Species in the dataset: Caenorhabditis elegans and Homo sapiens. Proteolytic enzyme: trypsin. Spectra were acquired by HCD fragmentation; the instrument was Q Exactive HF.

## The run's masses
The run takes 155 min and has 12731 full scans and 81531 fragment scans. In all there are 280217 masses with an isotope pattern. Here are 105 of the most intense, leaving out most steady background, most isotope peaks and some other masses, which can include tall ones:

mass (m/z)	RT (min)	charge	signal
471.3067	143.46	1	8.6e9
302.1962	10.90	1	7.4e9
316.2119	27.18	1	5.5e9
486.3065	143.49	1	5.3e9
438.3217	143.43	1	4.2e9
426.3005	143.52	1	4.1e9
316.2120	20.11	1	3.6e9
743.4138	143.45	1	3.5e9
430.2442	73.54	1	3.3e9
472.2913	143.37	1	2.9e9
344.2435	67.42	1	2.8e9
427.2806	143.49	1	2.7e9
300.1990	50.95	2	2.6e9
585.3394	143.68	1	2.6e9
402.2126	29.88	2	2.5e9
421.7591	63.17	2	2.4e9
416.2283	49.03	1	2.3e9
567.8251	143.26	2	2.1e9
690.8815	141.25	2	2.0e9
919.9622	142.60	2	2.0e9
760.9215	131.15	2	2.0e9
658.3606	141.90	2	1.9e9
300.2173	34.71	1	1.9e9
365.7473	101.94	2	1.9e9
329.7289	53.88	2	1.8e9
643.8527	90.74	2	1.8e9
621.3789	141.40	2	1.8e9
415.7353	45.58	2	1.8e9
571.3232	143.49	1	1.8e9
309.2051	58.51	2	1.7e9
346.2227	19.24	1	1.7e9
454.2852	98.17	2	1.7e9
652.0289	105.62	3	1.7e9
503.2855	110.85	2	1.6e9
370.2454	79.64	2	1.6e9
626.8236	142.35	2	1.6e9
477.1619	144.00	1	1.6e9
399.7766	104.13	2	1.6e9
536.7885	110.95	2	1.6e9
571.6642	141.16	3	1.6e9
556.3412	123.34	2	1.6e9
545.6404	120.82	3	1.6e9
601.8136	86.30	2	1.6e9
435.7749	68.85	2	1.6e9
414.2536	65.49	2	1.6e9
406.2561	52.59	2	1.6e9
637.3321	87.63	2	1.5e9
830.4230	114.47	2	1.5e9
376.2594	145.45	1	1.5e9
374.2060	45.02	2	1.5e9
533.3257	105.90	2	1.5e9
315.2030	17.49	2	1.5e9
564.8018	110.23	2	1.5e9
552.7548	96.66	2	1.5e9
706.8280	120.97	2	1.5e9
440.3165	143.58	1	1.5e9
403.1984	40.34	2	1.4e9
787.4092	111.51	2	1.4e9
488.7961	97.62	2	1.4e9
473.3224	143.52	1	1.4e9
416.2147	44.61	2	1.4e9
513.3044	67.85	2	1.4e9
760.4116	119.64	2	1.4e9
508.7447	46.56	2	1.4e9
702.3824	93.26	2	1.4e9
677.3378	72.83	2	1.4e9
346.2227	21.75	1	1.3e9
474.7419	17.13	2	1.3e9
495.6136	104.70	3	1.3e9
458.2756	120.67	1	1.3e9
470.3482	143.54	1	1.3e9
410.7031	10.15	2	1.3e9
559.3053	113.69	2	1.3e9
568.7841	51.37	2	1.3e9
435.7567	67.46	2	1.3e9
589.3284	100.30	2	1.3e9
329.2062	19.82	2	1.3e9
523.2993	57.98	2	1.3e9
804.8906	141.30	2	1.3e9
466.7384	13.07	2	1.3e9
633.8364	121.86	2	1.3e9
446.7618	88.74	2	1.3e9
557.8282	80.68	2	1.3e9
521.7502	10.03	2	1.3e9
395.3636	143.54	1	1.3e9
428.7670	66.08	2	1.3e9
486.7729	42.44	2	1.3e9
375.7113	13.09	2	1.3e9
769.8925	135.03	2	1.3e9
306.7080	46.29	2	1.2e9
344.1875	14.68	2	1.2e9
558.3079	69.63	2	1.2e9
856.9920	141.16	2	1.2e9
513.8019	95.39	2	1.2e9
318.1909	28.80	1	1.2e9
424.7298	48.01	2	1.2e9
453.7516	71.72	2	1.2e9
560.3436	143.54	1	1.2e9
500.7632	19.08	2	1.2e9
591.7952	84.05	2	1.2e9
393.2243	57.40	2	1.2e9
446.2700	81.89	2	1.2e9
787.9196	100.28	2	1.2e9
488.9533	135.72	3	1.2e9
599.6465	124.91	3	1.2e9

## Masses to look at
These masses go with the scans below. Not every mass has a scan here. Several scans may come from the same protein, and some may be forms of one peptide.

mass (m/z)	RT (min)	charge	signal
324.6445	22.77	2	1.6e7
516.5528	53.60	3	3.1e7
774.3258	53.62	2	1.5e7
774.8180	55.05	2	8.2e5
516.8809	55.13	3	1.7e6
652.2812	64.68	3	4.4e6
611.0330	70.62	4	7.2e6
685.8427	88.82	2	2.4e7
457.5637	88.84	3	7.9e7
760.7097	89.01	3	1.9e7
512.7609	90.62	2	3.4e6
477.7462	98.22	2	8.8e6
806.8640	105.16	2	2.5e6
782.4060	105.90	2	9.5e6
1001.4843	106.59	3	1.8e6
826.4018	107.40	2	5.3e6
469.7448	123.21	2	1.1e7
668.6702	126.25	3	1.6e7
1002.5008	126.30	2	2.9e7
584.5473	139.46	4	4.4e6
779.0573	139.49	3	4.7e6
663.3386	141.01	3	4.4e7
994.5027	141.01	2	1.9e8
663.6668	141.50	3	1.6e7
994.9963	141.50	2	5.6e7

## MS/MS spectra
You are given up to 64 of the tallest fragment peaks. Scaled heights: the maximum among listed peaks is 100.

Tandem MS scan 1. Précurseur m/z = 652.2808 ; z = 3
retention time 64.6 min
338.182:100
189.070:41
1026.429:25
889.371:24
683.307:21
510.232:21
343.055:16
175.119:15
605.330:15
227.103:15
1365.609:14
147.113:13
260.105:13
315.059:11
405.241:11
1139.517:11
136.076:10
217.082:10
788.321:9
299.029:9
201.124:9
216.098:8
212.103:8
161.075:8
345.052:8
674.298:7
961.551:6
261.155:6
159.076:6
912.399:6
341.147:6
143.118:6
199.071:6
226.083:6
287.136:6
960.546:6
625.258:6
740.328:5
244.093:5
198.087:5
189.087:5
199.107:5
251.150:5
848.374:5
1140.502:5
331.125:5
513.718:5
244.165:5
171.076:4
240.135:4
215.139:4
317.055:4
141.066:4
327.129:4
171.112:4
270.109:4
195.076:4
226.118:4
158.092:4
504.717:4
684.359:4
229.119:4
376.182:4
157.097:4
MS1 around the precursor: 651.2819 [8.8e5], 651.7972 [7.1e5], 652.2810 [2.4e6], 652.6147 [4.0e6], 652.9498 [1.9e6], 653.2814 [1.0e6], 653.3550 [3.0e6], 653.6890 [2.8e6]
Peaks accounted for: 175.119 y1 +R, 338.182 y2 +Y, 510.232 y4 +GD, 625.258 y5 +D, 788.321 y6 +Y, 889.371 y7 +T, 1026.429 y8 +H, 513.718 y8++, 1139.517 y9 +L, 1365.609 y11 +PE, 683.307 y11++, 740.328 y12++ +N, 848.374 y14++ +SE, 912.399 y16++ +GA, 189.070 b2 +MG, 260.105 b3 +A, 158.092 y1-NH3, 504.717 y8-H2O++, 674.298 y11-H2O++, 161.075 a2, 141.066 internal AS-H2O, 159.076 internal AS, 189.087 internal SE-CO, 198.087 internal GAS-H2O, 199.071 internal SE-H2O, 199.107 internal PE-CO, 212.103 internal NP, 216.098 internal GAS, 217.082 internal SE, 226.083 internal EN-H2O, 227.103 internal PE, 244.093 internal EN, 251.150 internal LH, 331.125 internal SEN, 341.147 internal ENP, 136.076 imm(Y)
Peptide call: MGASENPELHTYDGDYR
ID confidence: 99%

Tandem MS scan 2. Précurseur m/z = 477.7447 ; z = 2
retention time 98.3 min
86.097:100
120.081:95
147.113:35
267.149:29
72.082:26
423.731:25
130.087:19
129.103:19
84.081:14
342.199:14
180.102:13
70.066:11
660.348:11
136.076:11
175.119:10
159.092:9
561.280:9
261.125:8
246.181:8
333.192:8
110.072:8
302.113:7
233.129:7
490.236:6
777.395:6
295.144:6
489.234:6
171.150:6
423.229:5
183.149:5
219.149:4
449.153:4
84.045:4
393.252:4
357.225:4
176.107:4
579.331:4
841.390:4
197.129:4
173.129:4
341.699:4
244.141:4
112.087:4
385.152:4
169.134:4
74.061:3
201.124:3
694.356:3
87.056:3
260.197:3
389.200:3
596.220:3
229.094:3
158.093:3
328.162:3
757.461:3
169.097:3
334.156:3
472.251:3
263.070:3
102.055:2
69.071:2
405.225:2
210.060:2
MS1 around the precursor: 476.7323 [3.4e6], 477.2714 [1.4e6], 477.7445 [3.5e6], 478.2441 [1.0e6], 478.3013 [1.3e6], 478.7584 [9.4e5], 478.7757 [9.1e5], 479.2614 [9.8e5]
Peaks accounted for: 147.113 y1 +K, 246.181 y2 +V, 393.252 y3 +F, 579.331 y4 +W, 694.356 y5 +D, 841.390 y6 +M[+15.9949], 261.125 b2 +IM[+15.9949], 129.103 y1-H2O, 130.087 y1-NH3, 777.395 y6-CH4SO, 197.129 b2-CH4SO, 233.129 a2, 263.070 internal M[+15.9949]D, 302.113 internal DW, 334.156 internal WF, 596.220 internal M[+15.9949]DWF, 72.082 imm(V), 84.081 imm(K-NH3), 86.097 imm(L/I), 120.081 imm(F), 159.092 imm(W)
Peptide call: IM[+15.9949]DWFVK
ID confidence: 99%

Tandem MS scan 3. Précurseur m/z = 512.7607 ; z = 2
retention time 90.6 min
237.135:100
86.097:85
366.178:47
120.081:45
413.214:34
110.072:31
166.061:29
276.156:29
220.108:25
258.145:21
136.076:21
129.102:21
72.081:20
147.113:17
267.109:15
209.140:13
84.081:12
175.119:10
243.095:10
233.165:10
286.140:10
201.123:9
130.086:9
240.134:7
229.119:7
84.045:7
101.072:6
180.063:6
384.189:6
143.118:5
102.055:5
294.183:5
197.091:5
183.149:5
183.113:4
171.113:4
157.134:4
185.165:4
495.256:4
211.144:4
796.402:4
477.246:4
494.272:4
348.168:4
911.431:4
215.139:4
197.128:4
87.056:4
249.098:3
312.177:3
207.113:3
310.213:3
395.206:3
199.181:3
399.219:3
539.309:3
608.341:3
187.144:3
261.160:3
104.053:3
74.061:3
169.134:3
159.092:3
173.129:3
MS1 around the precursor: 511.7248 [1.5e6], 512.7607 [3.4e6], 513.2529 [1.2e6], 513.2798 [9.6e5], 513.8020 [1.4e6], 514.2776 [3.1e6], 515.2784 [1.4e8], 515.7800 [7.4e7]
Peaks accounted for: 147.113 y1 +K, 294.183 y2 +F, 495.256 y4 +SN, 608.341 y5 +L, 796.402 y7 +GM, 911.431 y8 +D, 229.119 b2 +ID, 286.140 b3 +G, 129.102 y1-H2O, 130.086 y1-NH3, 477.246 y4-H2O, 201.123 a2, 258.145 a3, 84.081 imm(K-NH3), 86.097 imm(L/I), 87.056 imm(N), 104.053 imm(M), 120.081 imm(F)
Peptide call: IDGMLSNFK
ID confidence: 99%

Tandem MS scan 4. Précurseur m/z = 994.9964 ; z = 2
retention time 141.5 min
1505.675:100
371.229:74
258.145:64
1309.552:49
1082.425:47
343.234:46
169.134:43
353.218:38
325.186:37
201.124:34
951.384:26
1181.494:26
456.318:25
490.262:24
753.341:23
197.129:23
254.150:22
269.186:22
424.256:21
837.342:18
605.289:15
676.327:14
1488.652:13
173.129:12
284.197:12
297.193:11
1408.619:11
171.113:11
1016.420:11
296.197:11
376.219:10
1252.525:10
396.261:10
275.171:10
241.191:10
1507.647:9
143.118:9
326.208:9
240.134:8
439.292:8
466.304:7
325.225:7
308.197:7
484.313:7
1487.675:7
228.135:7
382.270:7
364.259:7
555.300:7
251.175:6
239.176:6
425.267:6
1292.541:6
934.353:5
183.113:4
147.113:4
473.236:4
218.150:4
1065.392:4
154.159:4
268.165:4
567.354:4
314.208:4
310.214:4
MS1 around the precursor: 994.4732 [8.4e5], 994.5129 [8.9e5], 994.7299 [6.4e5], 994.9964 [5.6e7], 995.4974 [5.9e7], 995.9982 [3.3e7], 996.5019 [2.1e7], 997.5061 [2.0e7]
Peaks accounted for: 147.113 y1 +K, 218.150 y2 +A, 275.171 y3 +G, 376.219 y4 +T, 490.262 y5 +N, 605.289 y6 +D, 676.327 y7 +A, 951.384 y9 +N[+0.9840]C[+57.0215], 1082.425 y10 +M, 1181.494 y11 +V, 1252.525 y12 +A, 1309.552 y13 +G, 1408.619 y14 +V, 1505.675 y15 +P, 753.341 y15++, 201.124 b2 +IS, 314.208 b3 +L, 371.229 b4 +G, 484.313 b5 +L, 258.145 y3-NH3, 473.236 y5-NH3, 934.353 y9-NH3, 1065.392 y10-NH3, 1487.675 y15-H2O, 1488.652 y15-NH3, 183.113 b2-H2O, 296.197 b3-H2O, 353.218 b4-H2O, 466.304 b5-H2O, 173.129 a2, 343.234 a4, 456.318 a5, 143.118 internal LG-CO, 169.134 internal PV-CO, 171.113 internal LG, 197.129 internal PV, 228.135 internal VGA, 254.150 internal PVG, 268.165 internal GLP, 284.197 internal LGL, 310.214 internal LPV, 325.186 internal PVGA, 424.256 internal PVGAV, 555.300 internal PVGAVM
Peptide call: ISLGLPVGAVMN[+0.9840]C[+57.0215]ADNTGAK
ID confidence: 85%
Runners-up: anything else 15%

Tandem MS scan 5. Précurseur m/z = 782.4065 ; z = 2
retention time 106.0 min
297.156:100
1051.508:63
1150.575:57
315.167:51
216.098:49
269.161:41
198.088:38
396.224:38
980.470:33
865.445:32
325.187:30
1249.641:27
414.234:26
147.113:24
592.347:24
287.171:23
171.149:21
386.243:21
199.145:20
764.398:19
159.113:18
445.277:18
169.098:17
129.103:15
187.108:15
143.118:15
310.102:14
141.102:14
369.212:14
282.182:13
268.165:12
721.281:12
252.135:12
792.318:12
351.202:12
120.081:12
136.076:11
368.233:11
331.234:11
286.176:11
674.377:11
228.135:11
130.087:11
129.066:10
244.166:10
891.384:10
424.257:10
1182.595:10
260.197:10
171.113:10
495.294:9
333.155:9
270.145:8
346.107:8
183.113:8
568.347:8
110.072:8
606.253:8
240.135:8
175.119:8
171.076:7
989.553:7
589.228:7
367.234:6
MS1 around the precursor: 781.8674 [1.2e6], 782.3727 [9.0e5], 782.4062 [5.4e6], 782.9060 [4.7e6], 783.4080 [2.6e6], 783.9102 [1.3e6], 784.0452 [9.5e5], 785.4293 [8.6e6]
Peaks accounted for: 147.113 y1 +K, 260.197 y2 +I, 331.234 y3 +A, 445.277 y4 +N, 592.347 y5 +F, 764.398 y7 +GD, 865.445 y8 +T, 980.470 y9 +D, 1051.508 y10 +A, 1150.575 y11 +V, 1249.641 y12 +V, 129.066 b2 +GA, 216.098 b3 +S, 315.167 b4 +V, 414.234 b5 +V, 129.103 y1-H2O, 130.087 y1-NH3, 198.088 b3-H2O, 297.156 b4-H2O, 396.224 b5-H2O, 495.294 b6-H2O, 287.171 a4, 386.243 a5, 143.118 internal VA-CO, 159.113 internal SV-CO, 169.098 internal SV-H2O, 171.113 internal VA, 171.149 internal VV-CO, 187.108 internal SV, 199.145 internal VV, 268.165 internal SVV-H2O, 286.176 internal SVV, 333.155 internal FNA, 120.081 imm(F)
Peptide call: GASVVVADTGDFNAIK
ID confidence: 99%

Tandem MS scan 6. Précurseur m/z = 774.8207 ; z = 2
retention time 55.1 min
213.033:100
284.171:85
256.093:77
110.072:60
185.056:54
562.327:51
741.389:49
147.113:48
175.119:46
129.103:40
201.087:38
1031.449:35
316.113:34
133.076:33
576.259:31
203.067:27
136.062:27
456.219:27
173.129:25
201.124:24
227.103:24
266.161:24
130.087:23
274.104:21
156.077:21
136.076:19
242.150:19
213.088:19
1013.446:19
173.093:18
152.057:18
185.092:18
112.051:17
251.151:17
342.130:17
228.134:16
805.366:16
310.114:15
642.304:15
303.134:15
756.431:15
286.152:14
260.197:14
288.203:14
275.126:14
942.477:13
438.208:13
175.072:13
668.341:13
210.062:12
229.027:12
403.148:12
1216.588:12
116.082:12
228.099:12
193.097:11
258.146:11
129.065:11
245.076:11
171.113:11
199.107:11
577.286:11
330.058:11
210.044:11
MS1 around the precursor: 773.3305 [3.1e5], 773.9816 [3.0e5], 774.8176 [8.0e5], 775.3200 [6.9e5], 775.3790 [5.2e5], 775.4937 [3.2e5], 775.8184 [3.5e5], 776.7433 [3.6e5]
Peaks accounted for: 147.113 y1 +K, 284.171 y2 +H, 456.219 y4 +GN[+0.9840], 642.304 y5 +W, 805.366 y6 +Y, 1031.449 y8 +PE, 203.067 b2 +DS, 274.104 b3 +A, 403.148 b4 +E, 129.103 y1-H2O, 130.087 y1-NH3, 266.161 y2-H2O, 438.208 y4-H2O, 1013.446 y8-H2O, 185.056 b2-H2O, 256.093 b3-H2O, 175.072 a2, 310.114 internal GN[+0.9840]H, 316.113 internal AED, 342.130 internal EDP, 110.072 imm(H), 136.076 imm(Y)
Peptide call: DSAEDPEYWGN[+0.9840]HK
ID confidence: 98%

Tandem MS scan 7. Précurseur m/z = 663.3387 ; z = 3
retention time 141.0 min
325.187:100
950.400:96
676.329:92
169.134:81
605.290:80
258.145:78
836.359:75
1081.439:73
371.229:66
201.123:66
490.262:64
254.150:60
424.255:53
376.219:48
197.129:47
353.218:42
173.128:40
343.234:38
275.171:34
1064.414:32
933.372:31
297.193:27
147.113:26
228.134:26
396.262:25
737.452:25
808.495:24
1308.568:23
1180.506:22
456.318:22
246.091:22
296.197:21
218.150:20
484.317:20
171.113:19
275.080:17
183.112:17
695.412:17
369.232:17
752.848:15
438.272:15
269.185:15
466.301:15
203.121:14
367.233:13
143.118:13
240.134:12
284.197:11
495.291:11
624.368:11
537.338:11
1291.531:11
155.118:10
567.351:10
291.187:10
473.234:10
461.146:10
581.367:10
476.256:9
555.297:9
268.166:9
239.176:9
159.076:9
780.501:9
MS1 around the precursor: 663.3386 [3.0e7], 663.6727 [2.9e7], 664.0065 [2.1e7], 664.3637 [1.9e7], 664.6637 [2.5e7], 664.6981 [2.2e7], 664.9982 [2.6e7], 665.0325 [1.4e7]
Relative to scan 4, the neutral mass is about 0.98 Da lighter. Recurring here: that scan's b5, y1, y2, y3, y4, y5, y6 and y7. Shifted by that mass, divided by the ion's charge: that scan's y9 to 950.400, y10 to 1081.439, y11 to 1180.506, y13 to 1308.568, y15++ to 752.848.
Peaks accounted for: 147.113 y1 +K, 218.150 y2 +A, 275.171 y3 +G, 376.219 y4 +T, 490.262 y5 +N, 605.290 y6 +D, 676.329 y7 +A, 836.359 y8 +C[+57.0215], 950.400 y9 +N, 1081.439 y10 +M, 1180.506 y11 +V, 1308.568 y13 +GA, 752.848 y15++ +PV, 201.123 b2 +IS, 371.229 b4 +LG, 484.317 b5 +L, 581.367 b6 +P, 737.452 b8 +VG, 808.495 b9 +A, 258.145 y3-NH3, 473.234 y5-NH3, 933.372 y9-NH3, 1064.414 y10-NH3, 1291.531 y13-NH3, 183.112 b2-H2O, 296.197 b3-H2O, 353.218 b4-H2O, 466.301 b5-H2O, 173.128 a2, 343.234 a4, 456.318 a5, 780.501 a9, 143.118 internal LG-CO, 159.076 internal TG, 169.134 internal PV-CO, 171.113 internal LG, 197.129 internal PV, 228.134 internal VGA, 246.091 internal MN, 254.150 internal PVG, 268.166 internal GLP, 275.080 internal NC[+57.0215], 284.197 internal LGL, 325.187 internal PVGA, 367.233 internal GLPV, 424.255 internal PVGAV, 461.146 internal NC[+57.0215]AD, 555.297 internal PVGAVM
Peptide call: ISLGLPVGAVMNC[+57.0215]ADNTGAK
ID confidence: 99%

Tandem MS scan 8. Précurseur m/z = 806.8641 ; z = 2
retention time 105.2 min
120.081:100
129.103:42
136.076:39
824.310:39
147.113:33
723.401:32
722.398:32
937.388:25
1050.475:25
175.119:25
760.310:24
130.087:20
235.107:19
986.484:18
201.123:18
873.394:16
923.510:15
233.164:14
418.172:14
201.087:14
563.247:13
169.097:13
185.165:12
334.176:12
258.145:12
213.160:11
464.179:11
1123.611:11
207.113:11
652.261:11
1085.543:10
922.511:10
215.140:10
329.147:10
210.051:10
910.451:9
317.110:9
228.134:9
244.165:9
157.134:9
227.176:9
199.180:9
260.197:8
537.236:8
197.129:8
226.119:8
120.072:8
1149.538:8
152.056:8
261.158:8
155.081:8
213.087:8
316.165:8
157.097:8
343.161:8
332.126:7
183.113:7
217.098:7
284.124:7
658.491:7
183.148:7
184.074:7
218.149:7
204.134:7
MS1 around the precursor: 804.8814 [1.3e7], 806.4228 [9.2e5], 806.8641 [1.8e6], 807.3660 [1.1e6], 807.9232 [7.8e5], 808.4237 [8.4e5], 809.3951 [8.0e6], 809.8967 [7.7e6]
Peaks accounted for: 147.113 y1 +K, 537.236 y4 +DM[+15.9949]Q, 652.261 y5 +D, 824.310 y7 +GD, 937.388 y8 +L, 1050.475 y9 +L, 1149.538 y10 +V, 317.110 b4, 464.179 b5 +F, 563.247 b6 +V, 129.103 y1-H2O, 130.087 y1-NH3, 258.145 y2-NH3, 760.310 y7-CH4SO, 873.394 y8-CH4SO, 986.484 y9-CH4SO, 1085.543 y10-CH4SO, 316.165 internal SFV-H2O, 334.176 internal SFV, 120.081 imm(F)
Peptide call: GGDSFVLLGDDDM[+15.9949]QK
ID confidence: 99%

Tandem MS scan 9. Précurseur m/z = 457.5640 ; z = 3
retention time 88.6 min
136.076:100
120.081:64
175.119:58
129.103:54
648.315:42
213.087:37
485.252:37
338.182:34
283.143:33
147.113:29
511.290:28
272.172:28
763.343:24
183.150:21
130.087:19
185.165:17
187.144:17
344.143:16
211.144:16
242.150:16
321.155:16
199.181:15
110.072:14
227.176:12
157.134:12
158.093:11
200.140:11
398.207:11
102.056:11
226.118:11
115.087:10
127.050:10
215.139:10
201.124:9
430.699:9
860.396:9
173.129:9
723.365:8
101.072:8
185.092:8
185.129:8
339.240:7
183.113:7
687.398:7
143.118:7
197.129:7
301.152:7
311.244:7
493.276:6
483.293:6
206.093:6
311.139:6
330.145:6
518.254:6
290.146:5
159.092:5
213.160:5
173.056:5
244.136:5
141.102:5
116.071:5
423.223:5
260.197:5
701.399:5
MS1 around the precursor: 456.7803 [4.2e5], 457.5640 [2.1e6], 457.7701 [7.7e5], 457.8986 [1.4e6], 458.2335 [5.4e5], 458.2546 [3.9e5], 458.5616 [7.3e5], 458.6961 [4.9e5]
Peaks accounted for: 175.119 y1 +R, 338.182 y2 +Y, 485.252 y3 +F, 648.315 y4 +Y, 763.343 y5 +D, 860.396 y6 +P, 430.699 y6++, 173.056 b2 +GD, 301.152 b3 +K, 398.207 b4 +P, 511.290 b5 +I, 723.365 b7 +PD, 158.093 y1-NH3, 321.155 y2-NH3, 283.143 b3-H2O, 493.276 b5-H2O, 483.293 a5, 183.150 internal PI-CO, 185.092 internal PD-CO, 211.144 internal PI, 213.087 internal PD, 311.139 internal YF, 339.240 internal KPI, 423.223 internal PIPD, 120.081 imm(F), 136.076 imm(Y)
Peptide call: GDKPIPDYFYR
ID confidence: 99%

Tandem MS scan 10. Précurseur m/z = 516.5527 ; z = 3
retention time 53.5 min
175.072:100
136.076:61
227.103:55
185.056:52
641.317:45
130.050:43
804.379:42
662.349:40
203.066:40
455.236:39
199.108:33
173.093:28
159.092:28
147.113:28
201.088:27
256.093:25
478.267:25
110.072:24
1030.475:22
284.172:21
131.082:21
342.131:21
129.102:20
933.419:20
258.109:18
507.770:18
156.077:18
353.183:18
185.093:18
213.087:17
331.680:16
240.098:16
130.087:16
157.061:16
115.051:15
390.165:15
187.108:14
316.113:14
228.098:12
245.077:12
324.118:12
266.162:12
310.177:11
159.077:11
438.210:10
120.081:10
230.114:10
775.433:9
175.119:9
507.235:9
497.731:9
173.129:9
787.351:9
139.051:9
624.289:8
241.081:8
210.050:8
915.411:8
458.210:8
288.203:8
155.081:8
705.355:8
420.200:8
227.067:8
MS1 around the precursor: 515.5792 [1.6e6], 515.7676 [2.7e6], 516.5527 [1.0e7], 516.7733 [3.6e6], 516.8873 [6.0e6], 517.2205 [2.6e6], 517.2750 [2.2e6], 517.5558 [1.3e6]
Compared with scan 6, the neutral mass is about 0.99 Da lighter. The peaks in common include scan 6's b2, y1 and y2. Shifted by that mass: that scan's y4 to 455.236, y5 to 641.317, y6 to 804.379, y8 to 1030.475.
Peaks accounted for: 147.113 y1 +K, 284.172 y2 +H, 455.236 y4 +GN, 641.317 y5 +W, 804.379 y6 +Y, 933.419 y7 +E, 1030.475 y8 +P, 203.066 b2 +DS, 129.102 y1-H2O, 130.087 y1-NH3, 266.162 y2-H2O, 438.210 y4-NH3, 624.289 y5-NH3, 787.351 y6-NH3, 915.411 y7-H2O, 458.210 y7-H2O++, 185.056 b2-H2O, 256.093 b3-H2O, 175.072 a2, 131.082 internal SA-CO, 159.077 internal SA, 173.093 internal AE-CO, 185.093 internal DP-CO, 199.108 internal PE-CO, 201.088 internal AE, 213.087 internal DP, 227.067 internal ED-H2O, 227.103 internal PE, 245.077 internal ED, 316.113 internal AED, 324.118 internal EDP-H2O, 342.131 internal EDP, 390.165 internal PEY, 110.072 imm(H), 136.076 imm(Y), 159.092 imm(W)
Peptide call: DSAEDPEYWGNHK
ID confidence: 99%

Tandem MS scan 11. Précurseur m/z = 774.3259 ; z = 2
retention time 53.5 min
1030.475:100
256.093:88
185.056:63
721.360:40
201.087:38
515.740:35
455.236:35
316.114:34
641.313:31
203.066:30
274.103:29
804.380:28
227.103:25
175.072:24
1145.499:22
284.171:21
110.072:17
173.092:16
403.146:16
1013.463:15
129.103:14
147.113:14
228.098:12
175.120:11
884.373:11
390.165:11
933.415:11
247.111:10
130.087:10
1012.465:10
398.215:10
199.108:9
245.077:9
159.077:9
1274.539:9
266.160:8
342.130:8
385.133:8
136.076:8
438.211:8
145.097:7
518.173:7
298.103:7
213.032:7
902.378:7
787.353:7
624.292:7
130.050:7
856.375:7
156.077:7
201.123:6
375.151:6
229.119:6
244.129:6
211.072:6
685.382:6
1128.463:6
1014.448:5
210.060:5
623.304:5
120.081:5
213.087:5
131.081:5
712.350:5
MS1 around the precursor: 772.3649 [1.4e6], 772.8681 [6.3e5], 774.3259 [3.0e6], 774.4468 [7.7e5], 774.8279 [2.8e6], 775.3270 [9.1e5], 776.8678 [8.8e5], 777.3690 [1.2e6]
The same neutral mass as scan 10, in a different charge state and at about the same time. The peaks in common include that scan's b2, y1, y2, y4, y5, y6, y7 and y8.
Peaks accounted for: 147.113 y1 +K, 284.171 y2 +H, 398.215 y3 +N, 455.236 y4 +G, 641.313 y5 +W, 804.380 y6 +Y, 933.415 y7 +E, 1030.475 y8 +P, 515.740 y8++, 1145.499 y9 +D, 1274.539 y10 +E, 203.066 b2 +DS, 274.103 b3 +A, 403.146 b4 +E, 518.173 b5 +D, 129.103 y1-H2O, 130.087 y1-NH3, 266.160 y2-H2O, 438.211 y4-NH3, 624.292 y5-NH3, 787.353 y6-NH3, 1012.465 y8-H2O, 1128.463 y9-NH3, 185.056 b2-H2O, 256.093 b3-H2O, 385.133 b4-H2O, 175.072 a2, 375.151 a4, 131.081 internal SA-CO, 159.077 internal SA, 173.092 internal AE-CO, 199.108 internal PE-CO, 201.087 internal AE, 213.087 internal DP, 227.103 internal PE, 245.077 internal ED, 298.103 internal AED-H2O, 316.114 internal AED, 342.130 internal EDP, 390.165 internal PEY, 110.072 imm(H), 136.076 imm(Y)
Peptide call: DSAEDPEYWGNHK
ID confidence: 99%

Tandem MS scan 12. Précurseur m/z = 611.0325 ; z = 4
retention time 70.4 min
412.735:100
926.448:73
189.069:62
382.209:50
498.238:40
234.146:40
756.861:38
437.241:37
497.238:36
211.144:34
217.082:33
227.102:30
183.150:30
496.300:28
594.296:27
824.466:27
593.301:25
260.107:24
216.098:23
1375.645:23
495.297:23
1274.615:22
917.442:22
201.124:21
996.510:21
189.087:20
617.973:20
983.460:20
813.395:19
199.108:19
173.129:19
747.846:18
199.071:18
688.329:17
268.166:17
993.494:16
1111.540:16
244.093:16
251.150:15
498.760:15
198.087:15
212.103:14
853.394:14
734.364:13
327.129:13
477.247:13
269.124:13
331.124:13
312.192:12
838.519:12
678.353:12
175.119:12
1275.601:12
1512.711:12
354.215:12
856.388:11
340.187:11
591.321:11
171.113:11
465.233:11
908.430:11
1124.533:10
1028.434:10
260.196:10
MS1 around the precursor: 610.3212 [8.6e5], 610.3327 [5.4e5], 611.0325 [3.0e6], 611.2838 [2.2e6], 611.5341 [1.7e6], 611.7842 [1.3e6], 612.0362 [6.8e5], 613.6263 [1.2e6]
Against scan 1, this peptide measures about 486.28 Da heavier. Recurring here: scan 1's b2 and b3. Shifted by that mass: scan 1's y2 to 824.466 (y7 here), y4 to 996.510 (y9 here), y5 to 1111.540 (y10 here), y6 to 1274.615 (y11 here), y7 to 1375.645 (y12 here).
Peaks accounted for: 234.146 y2 +SK, 824.466 y7, 412.735 y7++, 996.510 y9 +GD, 498.760 y9++, 1111.540 y10 +D, 1274.615 y11 +Y, 1375.645 y12 +T, 688.329 y12++, 1512.711 y13 +H, 756.861 y13++, 813.395 y14++ +L, 926.448 y16++ +PE, 617.973 y16+++, 983.460 y17++ +N, 189.069 b2 +MG, 260.107 b3 +A, 747.846 y13-H2O++, 917.442 y16-H2O++, 173.129 internal IS-CO, 189.087 internal SE-CO, 198.087 internal GAS-H2O, 199.071 internal SE-H2O, 199.108 internal PE-CO, 201.124 internal IS, 212.103 internal NP, 216.098 internal GAS, 217.082 internal SE, 227.102 internal PE, 244.093 internal EN, 251.150 internal LH, 331.124 internal SEN, 340.187 internal PEL, 477.247 internal PELH
Peptide call: MGASENPELHTYDGDYRGTISK
ID confidence: 99%

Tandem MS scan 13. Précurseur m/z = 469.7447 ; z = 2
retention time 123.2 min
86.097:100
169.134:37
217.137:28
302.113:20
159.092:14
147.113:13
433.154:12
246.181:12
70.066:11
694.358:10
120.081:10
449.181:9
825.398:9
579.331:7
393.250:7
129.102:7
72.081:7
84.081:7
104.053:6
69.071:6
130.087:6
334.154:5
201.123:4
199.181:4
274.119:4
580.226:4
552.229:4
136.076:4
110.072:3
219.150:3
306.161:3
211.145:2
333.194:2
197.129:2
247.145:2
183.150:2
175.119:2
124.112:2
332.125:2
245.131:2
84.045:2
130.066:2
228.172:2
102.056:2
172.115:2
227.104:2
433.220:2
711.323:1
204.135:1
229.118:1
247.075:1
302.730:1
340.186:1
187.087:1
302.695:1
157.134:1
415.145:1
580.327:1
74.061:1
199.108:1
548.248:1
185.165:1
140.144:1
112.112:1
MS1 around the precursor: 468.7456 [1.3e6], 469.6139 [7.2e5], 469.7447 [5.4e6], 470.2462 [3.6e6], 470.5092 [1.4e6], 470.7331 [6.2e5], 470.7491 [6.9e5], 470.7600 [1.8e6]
Relative to scan 2, the neutral mass is about 16.00 Da lighter. Shared peaks include that scan's y1, y2, y3, y4 and y5. Moved by the same mass: that scan's b2 to 245.131, y6 to 825.398.
Peaks accounted for: 147.113 y1 +K, 246.181 y2 +V, 393.250 y3 +F, 579.331 y4 +W, 694.358 y5 +D, 825.398 y6 +M, 245.131 b2 +IM, 129.102 y1-H2O, 130.087 y1-NH3, 228.172 y2-H2O, 217.137 a2, 219.150 internal FV-CO, 247.075 internal MD, 247.145 internal FV, 274.119 internal DW-CO, 302.113 internal DW, 306.161 internal WF-CO, 334.154 internal WF, 433.154 internal MDW, 449.181 internal DWF, 548.248 internal DWFV, 580.226 internal MDWF, 72.081 imm(V), 84.081 imm(K-NH3), 86.097 imm(L/I), 104.053 imm(M), 120.081 imm(F), 159.092 imm(W)
Peptide call: IMDWFVK
ID confidence: 99%

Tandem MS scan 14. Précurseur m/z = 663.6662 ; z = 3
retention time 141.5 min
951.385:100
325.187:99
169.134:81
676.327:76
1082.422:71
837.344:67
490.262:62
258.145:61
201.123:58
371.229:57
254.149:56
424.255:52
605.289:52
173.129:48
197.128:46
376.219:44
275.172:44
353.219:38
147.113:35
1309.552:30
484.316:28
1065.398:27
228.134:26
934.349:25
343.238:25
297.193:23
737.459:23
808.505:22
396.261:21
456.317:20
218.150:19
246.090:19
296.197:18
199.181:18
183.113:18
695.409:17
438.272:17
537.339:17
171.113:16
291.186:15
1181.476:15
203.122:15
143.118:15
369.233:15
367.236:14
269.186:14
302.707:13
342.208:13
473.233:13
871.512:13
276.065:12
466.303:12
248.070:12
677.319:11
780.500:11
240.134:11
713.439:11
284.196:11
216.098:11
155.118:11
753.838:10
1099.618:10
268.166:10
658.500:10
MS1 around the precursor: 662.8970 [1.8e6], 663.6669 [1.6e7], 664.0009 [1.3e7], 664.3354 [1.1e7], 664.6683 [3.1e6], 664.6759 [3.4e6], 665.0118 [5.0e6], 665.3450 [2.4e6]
Same neutral mass as scan 4, in a different charge state and at about the same time. The peaks in common include that scan's y3, y4, y5, y6, y7, y9, y10 and y13.
Peaks accounted for: 147.113 y1 +K, 218.150 y2 +A, 275.172 y3 +G, 376.219 y4 +T, 490.262 y5 +N, 605.289 y6 +D, 676.327 y7 +A, 951.385 y9 +N[+0.9840]C[+57.0215], 1082.422 y10 +M, 1309.552 y13 +GAV, 201.123 b2 +IS, 371.229 b4 +LG, 484.316 b5 +L, 737.459 b8 +PVG, 258.145 y3-NH3, 473.233 y5-NH3, 1065.398 y10-NH3, 183.113 b2-H2O, 296.197 b3-H2O, 353.219 b4-H2O, 466.303 b5-H2O, 173.129 a2, 456.317 a5, 143.118 internal LG-CO, 169.134 internal PV-CO, 171.113 internal LG, 197.128 internal PV, 216.098 internal NT, 228.134 internal VGA, 248.070 internal N[+0.9840]C[+57.0215]-CO, 254.149 internal PVG, 268.166 internal GLP, 276.065 internal N[+0.9840]C[+57.0215], 284.196 internal LGL, 325.187 internal PVGA, 367.236 internal GLPV, 424.255 internal PVGAV
Peptide call: ISLGLPVGAVMN[+0.9840]C[+57.0215]ADNTGAK
ID confidence: 55%
Runners-up: anything else 45%

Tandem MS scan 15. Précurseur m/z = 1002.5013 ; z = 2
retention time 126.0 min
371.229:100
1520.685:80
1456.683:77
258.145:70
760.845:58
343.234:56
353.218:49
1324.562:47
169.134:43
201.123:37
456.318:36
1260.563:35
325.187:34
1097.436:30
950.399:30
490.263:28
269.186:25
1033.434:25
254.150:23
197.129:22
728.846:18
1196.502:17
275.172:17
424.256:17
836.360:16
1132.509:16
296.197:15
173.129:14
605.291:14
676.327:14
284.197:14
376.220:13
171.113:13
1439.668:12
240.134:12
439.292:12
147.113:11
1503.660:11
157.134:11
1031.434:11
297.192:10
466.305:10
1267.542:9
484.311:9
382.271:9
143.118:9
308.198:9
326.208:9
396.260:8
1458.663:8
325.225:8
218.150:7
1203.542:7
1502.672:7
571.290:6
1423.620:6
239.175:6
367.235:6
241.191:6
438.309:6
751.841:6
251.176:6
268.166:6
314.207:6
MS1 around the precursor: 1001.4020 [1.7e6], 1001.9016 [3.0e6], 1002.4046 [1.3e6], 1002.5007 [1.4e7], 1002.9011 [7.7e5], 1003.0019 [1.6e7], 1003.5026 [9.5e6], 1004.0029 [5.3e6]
Compared with scan 7, this peptide measures about 15.99 Da heavier. The peaks in common include scan 7's y2, y3, y4, y5, y6, y7, y8 and y9. Moved by the same mass, divided by the ion's charge: scan 7's y10 to 1097.436, y11 to 1196.502, y13 to 1324.562, y15++ to 760.845.
Peaks accounted for: 147.113 y1 +K, 218.150 y2 +A, 275.172 y3 +G, 376.220 y4 +T, 490.263 y5 +N, 605.291 y6 +D, 676.327 y7 +A, 836.360 y8 +C[+57.0215], 950.399 y9 +N, 1097.436 y10 +M[+15.9949], 1196.502 y11 +V, 1267.542 y12 +A, 1324.562 y13 +G, 1423.620 y14 +V, 1520.685 y15 +P, 760.845 y15++, 201.123 b2 +IS, 314.207 b3 +L, 371.229 b4 +G, 484.311 b5 +L, 258.145 y3-NH3, 1033.434 y10-CH4SO, 1132.509 y11-CH4SO, 1203.542 y12-CH4SO, 1260.563 y13-CH4SO, 1456.683 y15-CH4SO, 1502.672 y15-H2O, 1503.660 y15-NH3, 728.846 y15-CH4SO++, 751.841 y15-H2O++, 296.197 b3-H2O, 353.218 b4-H2O, 466.305 b5-H2O, 173.129 a2, 343.234 a4, 456.318 a5, 143.118 internal LG-CO, 169.134 internal PV-CO, 171.113 internal LG, 197.129 internal PV, 254.150 internal PVG, 268.166 internal GLP, 284.197 internal LGL, 325.187 internal PVGA, 367.235 internal GLPV, 424.256 internal PVGAV, 571.290 internal PVGAVM[+15.9949]
Peptide call: ISLGLPVGAVM[+15.9949]NC[+57.0215]ADNTGAK
ID confidence: 99%

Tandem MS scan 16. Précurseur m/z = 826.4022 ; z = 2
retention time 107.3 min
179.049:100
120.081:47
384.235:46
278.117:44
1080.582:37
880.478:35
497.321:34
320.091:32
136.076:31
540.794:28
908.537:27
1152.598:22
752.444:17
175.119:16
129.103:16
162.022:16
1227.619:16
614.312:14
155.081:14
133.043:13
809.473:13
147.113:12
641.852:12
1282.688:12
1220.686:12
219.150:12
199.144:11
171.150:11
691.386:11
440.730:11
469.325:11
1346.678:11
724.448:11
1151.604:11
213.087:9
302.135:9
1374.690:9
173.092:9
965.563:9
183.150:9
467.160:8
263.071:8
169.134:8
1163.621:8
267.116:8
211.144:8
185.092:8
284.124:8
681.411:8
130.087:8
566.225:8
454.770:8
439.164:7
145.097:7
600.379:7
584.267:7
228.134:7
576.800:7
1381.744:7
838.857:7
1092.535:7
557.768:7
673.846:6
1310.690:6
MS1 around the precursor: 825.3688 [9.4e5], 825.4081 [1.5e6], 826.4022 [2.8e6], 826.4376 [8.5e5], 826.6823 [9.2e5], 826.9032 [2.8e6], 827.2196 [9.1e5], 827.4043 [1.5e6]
Peaks accounted for: 179.049 y1 +C[+57.0215], 278.117 y2 +V, 228.134 b2 +LN, 384.235 b3 +R, 497.321 b4 +L, 681.411 b6 +PS, 752.444 b7 +A, 809.473 b8 +G, 908.537 b9 +V, 454.770 b9++, 965.563 b10 +G, 1080.582 b11 +D, 540.794 b11++, 1227.619 b12 +M[+15.9949], 614.312 b12++, 1374.690 b13 +F, 1163.621 b12-CH4SO, 1310.690 b13-CH4SO, 469.325 a4, 724.448 a7, 183.150 internal LP-CO, 185.092 internal PS, 211.144 internal LP, 263.071 internal DM[+15.9949], 320.091 internal GDM[+15.9949], 467.160 internal GDM[+15.9949]F, 120.081 imm(F), 133.043 imm(C(cam))
Peptide call: LNRLPSAGVGDM[+15.9949]FVC[+57.0215]
ID confidence: 99%

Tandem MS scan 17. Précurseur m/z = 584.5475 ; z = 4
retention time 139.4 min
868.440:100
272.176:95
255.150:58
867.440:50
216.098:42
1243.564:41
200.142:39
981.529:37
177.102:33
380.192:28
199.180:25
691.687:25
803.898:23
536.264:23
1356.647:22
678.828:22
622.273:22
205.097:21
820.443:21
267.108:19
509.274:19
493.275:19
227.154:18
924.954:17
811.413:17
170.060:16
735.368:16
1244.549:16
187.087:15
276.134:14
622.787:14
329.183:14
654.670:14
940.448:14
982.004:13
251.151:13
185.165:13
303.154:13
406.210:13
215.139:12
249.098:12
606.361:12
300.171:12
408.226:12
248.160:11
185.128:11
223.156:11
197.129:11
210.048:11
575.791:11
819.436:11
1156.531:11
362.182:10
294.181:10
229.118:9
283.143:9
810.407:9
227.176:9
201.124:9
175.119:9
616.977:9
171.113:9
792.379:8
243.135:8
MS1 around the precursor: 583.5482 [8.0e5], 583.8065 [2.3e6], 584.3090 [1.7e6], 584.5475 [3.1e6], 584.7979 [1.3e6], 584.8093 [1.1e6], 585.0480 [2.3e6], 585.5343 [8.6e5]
Peaks accounted for: 248.160 y2 +TK, 811.413 y6, 406.210 y6++, 940.448 y7 +E, 1156.531 y9 +SE, 1243.564 y10 +S, 1356.647 y11 +I, 678.828 y11++, 735.368 y12++ +L, 803.898 y13++ +H, 536.264 y13+++, 924.954 y15++ +LE, 616.977 y15+++, 654.670 y16+++ +L, 329.183 internal SQL, 362.182 internal LEH-H2O, 380.192 internal LEH, 493.275 internal LLEH
Peptide call: ASSQLLEHLISSEEFREMTK
ID confidence: 99%

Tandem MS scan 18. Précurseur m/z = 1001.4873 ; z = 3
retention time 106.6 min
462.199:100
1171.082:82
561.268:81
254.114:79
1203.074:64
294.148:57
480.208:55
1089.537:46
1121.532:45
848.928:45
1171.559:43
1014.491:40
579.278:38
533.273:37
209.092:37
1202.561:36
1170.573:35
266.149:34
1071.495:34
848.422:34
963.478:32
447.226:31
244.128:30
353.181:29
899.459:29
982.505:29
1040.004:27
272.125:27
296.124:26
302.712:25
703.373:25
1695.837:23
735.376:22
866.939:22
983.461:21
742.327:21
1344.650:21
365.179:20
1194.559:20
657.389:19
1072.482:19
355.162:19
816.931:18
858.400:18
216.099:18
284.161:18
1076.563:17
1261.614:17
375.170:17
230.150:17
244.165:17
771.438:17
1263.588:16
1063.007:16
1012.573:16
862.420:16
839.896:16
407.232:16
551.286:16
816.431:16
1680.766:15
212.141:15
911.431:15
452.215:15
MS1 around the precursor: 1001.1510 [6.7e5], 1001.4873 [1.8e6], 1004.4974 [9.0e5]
Peaks accounted for: 294.148 y2 +M[+15.9949]K, 407.232 y3 +L, 963.478 y9, 1076.563 y10 +L, 735.376 y13++ +HQQ, 1695.837 y15 +PE, 848.422 y15++, 1071.495 y19++, 1202.561 y21++ +YV, 230.150 y2-CH4SO, 657.389 y7-CH4SO, 703.373 y7-H2O, 1012.573 y10-CH4SO, 839.896 y15-NH3++, 1063.007 y19-NH3++, 1170.573 y21-CH4SO++, 209.092 b2-H2O, 296.124 b3-H2O, 480.208 b5-H2O, 579.278 b6-H2O, 742.327 b7-H2O, 266.149 internal PSV-H2O, 284.161 internal PSV, 848.928 y15++ isotope, 1171.082 y21-CH4SO++ isotope
Peptide call: EPSPSVYVDTETPEHQQLQNSGGLLM[+15.9949]K picked at isotope +2
ID confidence: 90%

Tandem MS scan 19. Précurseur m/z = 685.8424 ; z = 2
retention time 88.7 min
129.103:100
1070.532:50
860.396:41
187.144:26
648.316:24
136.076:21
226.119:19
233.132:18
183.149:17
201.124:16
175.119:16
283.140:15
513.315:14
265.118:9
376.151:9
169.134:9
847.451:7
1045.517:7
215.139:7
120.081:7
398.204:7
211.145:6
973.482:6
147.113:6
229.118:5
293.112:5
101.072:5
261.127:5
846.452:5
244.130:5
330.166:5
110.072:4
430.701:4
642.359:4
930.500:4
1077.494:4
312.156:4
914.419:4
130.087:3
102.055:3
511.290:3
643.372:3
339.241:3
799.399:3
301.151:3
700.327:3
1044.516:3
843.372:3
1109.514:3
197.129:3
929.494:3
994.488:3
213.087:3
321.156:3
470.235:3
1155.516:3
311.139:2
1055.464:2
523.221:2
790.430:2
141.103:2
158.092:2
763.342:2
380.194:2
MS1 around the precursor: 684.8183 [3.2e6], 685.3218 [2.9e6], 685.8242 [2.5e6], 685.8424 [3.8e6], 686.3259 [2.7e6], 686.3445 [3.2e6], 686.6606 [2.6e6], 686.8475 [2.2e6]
Same neutral mass as scan 9, in a different charge state and at about the same time. Shared peaks include scan 9's b3, b4, b5, y1, y4, y5, y6 and y6++.
Peaks accounted for: 175.119 y1 +R, 648.316 y4 +YFY, 763.342 y5 +D, 860.396 y6 +P, 430.701 y6++, 973.482 y7 +I, 1070.532 y8 +P, 301.151 b3 +GDK, 398.204 b4 +P, 511.290 b5 +I, 158.092 y1-NH3, 321.156 y2-NH3, 843.372 y6-NH3, 283.140 b3-H2O, 380.194 b4-H2O, 339.241 internal KPI, 376.151 internal PDY, 523.221 internal PDYF, 120.081 imm(F), 136.076 imm(Y)
Peptide call: GDKPIPDYFYR
ID confidence: 99%

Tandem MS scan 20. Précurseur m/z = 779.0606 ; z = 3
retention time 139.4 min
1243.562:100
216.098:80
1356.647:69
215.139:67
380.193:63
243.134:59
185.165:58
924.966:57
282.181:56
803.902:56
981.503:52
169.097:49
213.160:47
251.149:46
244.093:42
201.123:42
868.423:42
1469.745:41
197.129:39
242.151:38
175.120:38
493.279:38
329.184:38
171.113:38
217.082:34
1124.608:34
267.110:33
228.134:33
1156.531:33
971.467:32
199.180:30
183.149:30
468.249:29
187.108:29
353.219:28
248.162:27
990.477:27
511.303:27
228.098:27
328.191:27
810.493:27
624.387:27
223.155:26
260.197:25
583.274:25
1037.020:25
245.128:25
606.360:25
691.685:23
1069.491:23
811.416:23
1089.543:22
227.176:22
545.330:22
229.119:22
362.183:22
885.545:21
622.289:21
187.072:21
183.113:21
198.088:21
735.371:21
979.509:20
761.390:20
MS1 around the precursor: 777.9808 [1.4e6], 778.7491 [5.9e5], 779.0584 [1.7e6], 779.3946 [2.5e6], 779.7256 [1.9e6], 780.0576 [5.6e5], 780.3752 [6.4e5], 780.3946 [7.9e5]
The same neutral mass as scan 17, at another charge and at about the same time. The peaks in common include scan 17's y2, y6, y9, y10, y11, y12++, y13++ and y15++.
Peaks accounted for: 248.162 y2 +TK, 811.416 y6, 1069.491 y8 +EE, 1156.531 y9 +S, 1243.562 y10 +S, 622.289 y10++, 1356.647 y11 +I, 1469.745 y12 +L, 735.371 y12++, 803.902 y13++ +H, 868.423 y14++ +E, 924.966 y15++ +L, 981.503 y16++ +L, 979.509 b9, 1037.020 y17-NH3++, 228.098 b3-H2O, 329.184 internal SQL, 362.183 internal LEH-H2O, 380.193 internal LEH, 493.279 internal LLEH
Peptide call: ASSQLLEHLISSEEFREMTK
ID confidence: 99%

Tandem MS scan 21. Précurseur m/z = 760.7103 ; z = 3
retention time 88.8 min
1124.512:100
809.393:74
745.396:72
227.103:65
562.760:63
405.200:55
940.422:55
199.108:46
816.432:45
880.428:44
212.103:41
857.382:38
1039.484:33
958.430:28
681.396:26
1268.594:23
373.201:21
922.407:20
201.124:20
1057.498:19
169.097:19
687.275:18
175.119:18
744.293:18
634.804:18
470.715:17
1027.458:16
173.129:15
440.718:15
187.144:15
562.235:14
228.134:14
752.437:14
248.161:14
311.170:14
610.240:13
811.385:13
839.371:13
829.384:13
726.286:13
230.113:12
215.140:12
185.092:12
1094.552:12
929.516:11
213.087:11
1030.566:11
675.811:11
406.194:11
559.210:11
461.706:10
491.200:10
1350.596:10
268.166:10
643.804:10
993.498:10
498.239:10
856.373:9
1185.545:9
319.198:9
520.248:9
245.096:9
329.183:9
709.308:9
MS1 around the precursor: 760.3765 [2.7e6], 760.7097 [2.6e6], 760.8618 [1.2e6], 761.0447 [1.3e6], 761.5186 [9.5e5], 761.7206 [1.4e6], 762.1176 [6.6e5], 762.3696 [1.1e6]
Peaks accounted for: -
Peptide call: unidentified
Some peaks fit a peptide that may have been co-isolated: EYEHQGITVQTIAPM[+15.9949]M[+15.9949]VATK/3 at m/z 760.38, with 248.161 y2, 319.198 y3, 687.275 b5, 744.293 b6, 809.393 y7, 857.382 b7, 880.428 y8, 958.430 b8, 1057.498 b9, 1094.552 y10

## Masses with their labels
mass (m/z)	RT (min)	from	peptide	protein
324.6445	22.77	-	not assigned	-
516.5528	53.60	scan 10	DSAEDPEYWGNHK	ndub-2
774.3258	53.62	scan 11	DSAEDPEYWGNHK	ndub-2
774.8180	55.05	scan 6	DSAEDPEYWGN[+0.9840]HK	ndub-2
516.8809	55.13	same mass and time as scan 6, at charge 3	DSAEDPEYWGN[+0.9840]HK	ndub-2
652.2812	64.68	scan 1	MGASENPELHTYDGDYR	ndub-2
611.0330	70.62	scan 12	MGASENPELHTYDGDYRGTISK	ndub-2
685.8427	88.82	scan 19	GDKPIPDYFYR	ndub-2
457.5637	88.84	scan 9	GDKPIPDYFYR	ndub-2
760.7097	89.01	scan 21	not assigned	-
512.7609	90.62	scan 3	IDGMLSNFK	U3 small nucleolar RNA-associated protein 15 homolog (Q9N477)
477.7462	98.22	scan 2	IM[+15.9949]DWFVK	tald-1
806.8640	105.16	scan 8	GGDSFVLLGDDDM[+15.9949]QK	C30F12.5
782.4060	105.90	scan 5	GASVVVADTGDFNAIK	tald-1
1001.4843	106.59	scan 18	EPSPSVYVDTETPEHQQLQNSGGLLM[+15.9949]K picked at isotope +2	edc-4
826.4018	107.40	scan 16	LNRLPSAGVGDM[+15.9949]FVC[+57.0215]	rpl-23
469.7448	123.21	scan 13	IMDWFVK	tald-1
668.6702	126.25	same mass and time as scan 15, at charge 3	ISLGLPVGAVM[+15.9949]NC[+57.0215]ADNTGAK	rpl-23
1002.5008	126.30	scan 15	ISLGLPVGAVM[+15.9949]NC[+57.0215]ADNTGAK	rpl-23
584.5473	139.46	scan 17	ASSQLLEHLISSEEFREMTK	ppm-1.A
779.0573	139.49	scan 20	ASSQLLEHLISSEEFREMTK	ppm-1.A
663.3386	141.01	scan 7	ISLGLPVGAVMNC[+57.0215]ADNTGAK	rpl-23
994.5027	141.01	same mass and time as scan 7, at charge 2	ISLGLPVGAVMNC[+57.0215]ADNTGAK	rpl-23
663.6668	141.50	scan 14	ISLGLPVGAVMN[+0.9840]C[+57.0215]ADNTGAK (uncertain)	rpl-23, if the peptide is right
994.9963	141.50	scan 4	ISLGLPVGAVMN[+0.9840]C[+57.0215]ADNTGAK	rpl-23

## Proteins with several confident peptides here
- Scans 1, 6, 9, 10, 11, 12 and 19: 4 peptides of Probable NADH dehydrogenase [ubiquinone] 1 beta subcomplex subunit 2, mitochondrial (ndub-2, Q20412). These scans cover residues 51-83 and 141-153 of its 160 residues.
- Scans 2, 5 and 13: 2 peptides of Transaldolase (tald-1, Q966C7). These scans cover residues 9-24 and 182-188 of its 319 residues.
- Scans 4, 7, 15 and 16: 2 peptides of Large ribosomal subunit protein uL14 (rpl-23, P48158). These scans cover residues 16-35 and 49-63 of its 140 residues. Scan 14 may belong here too.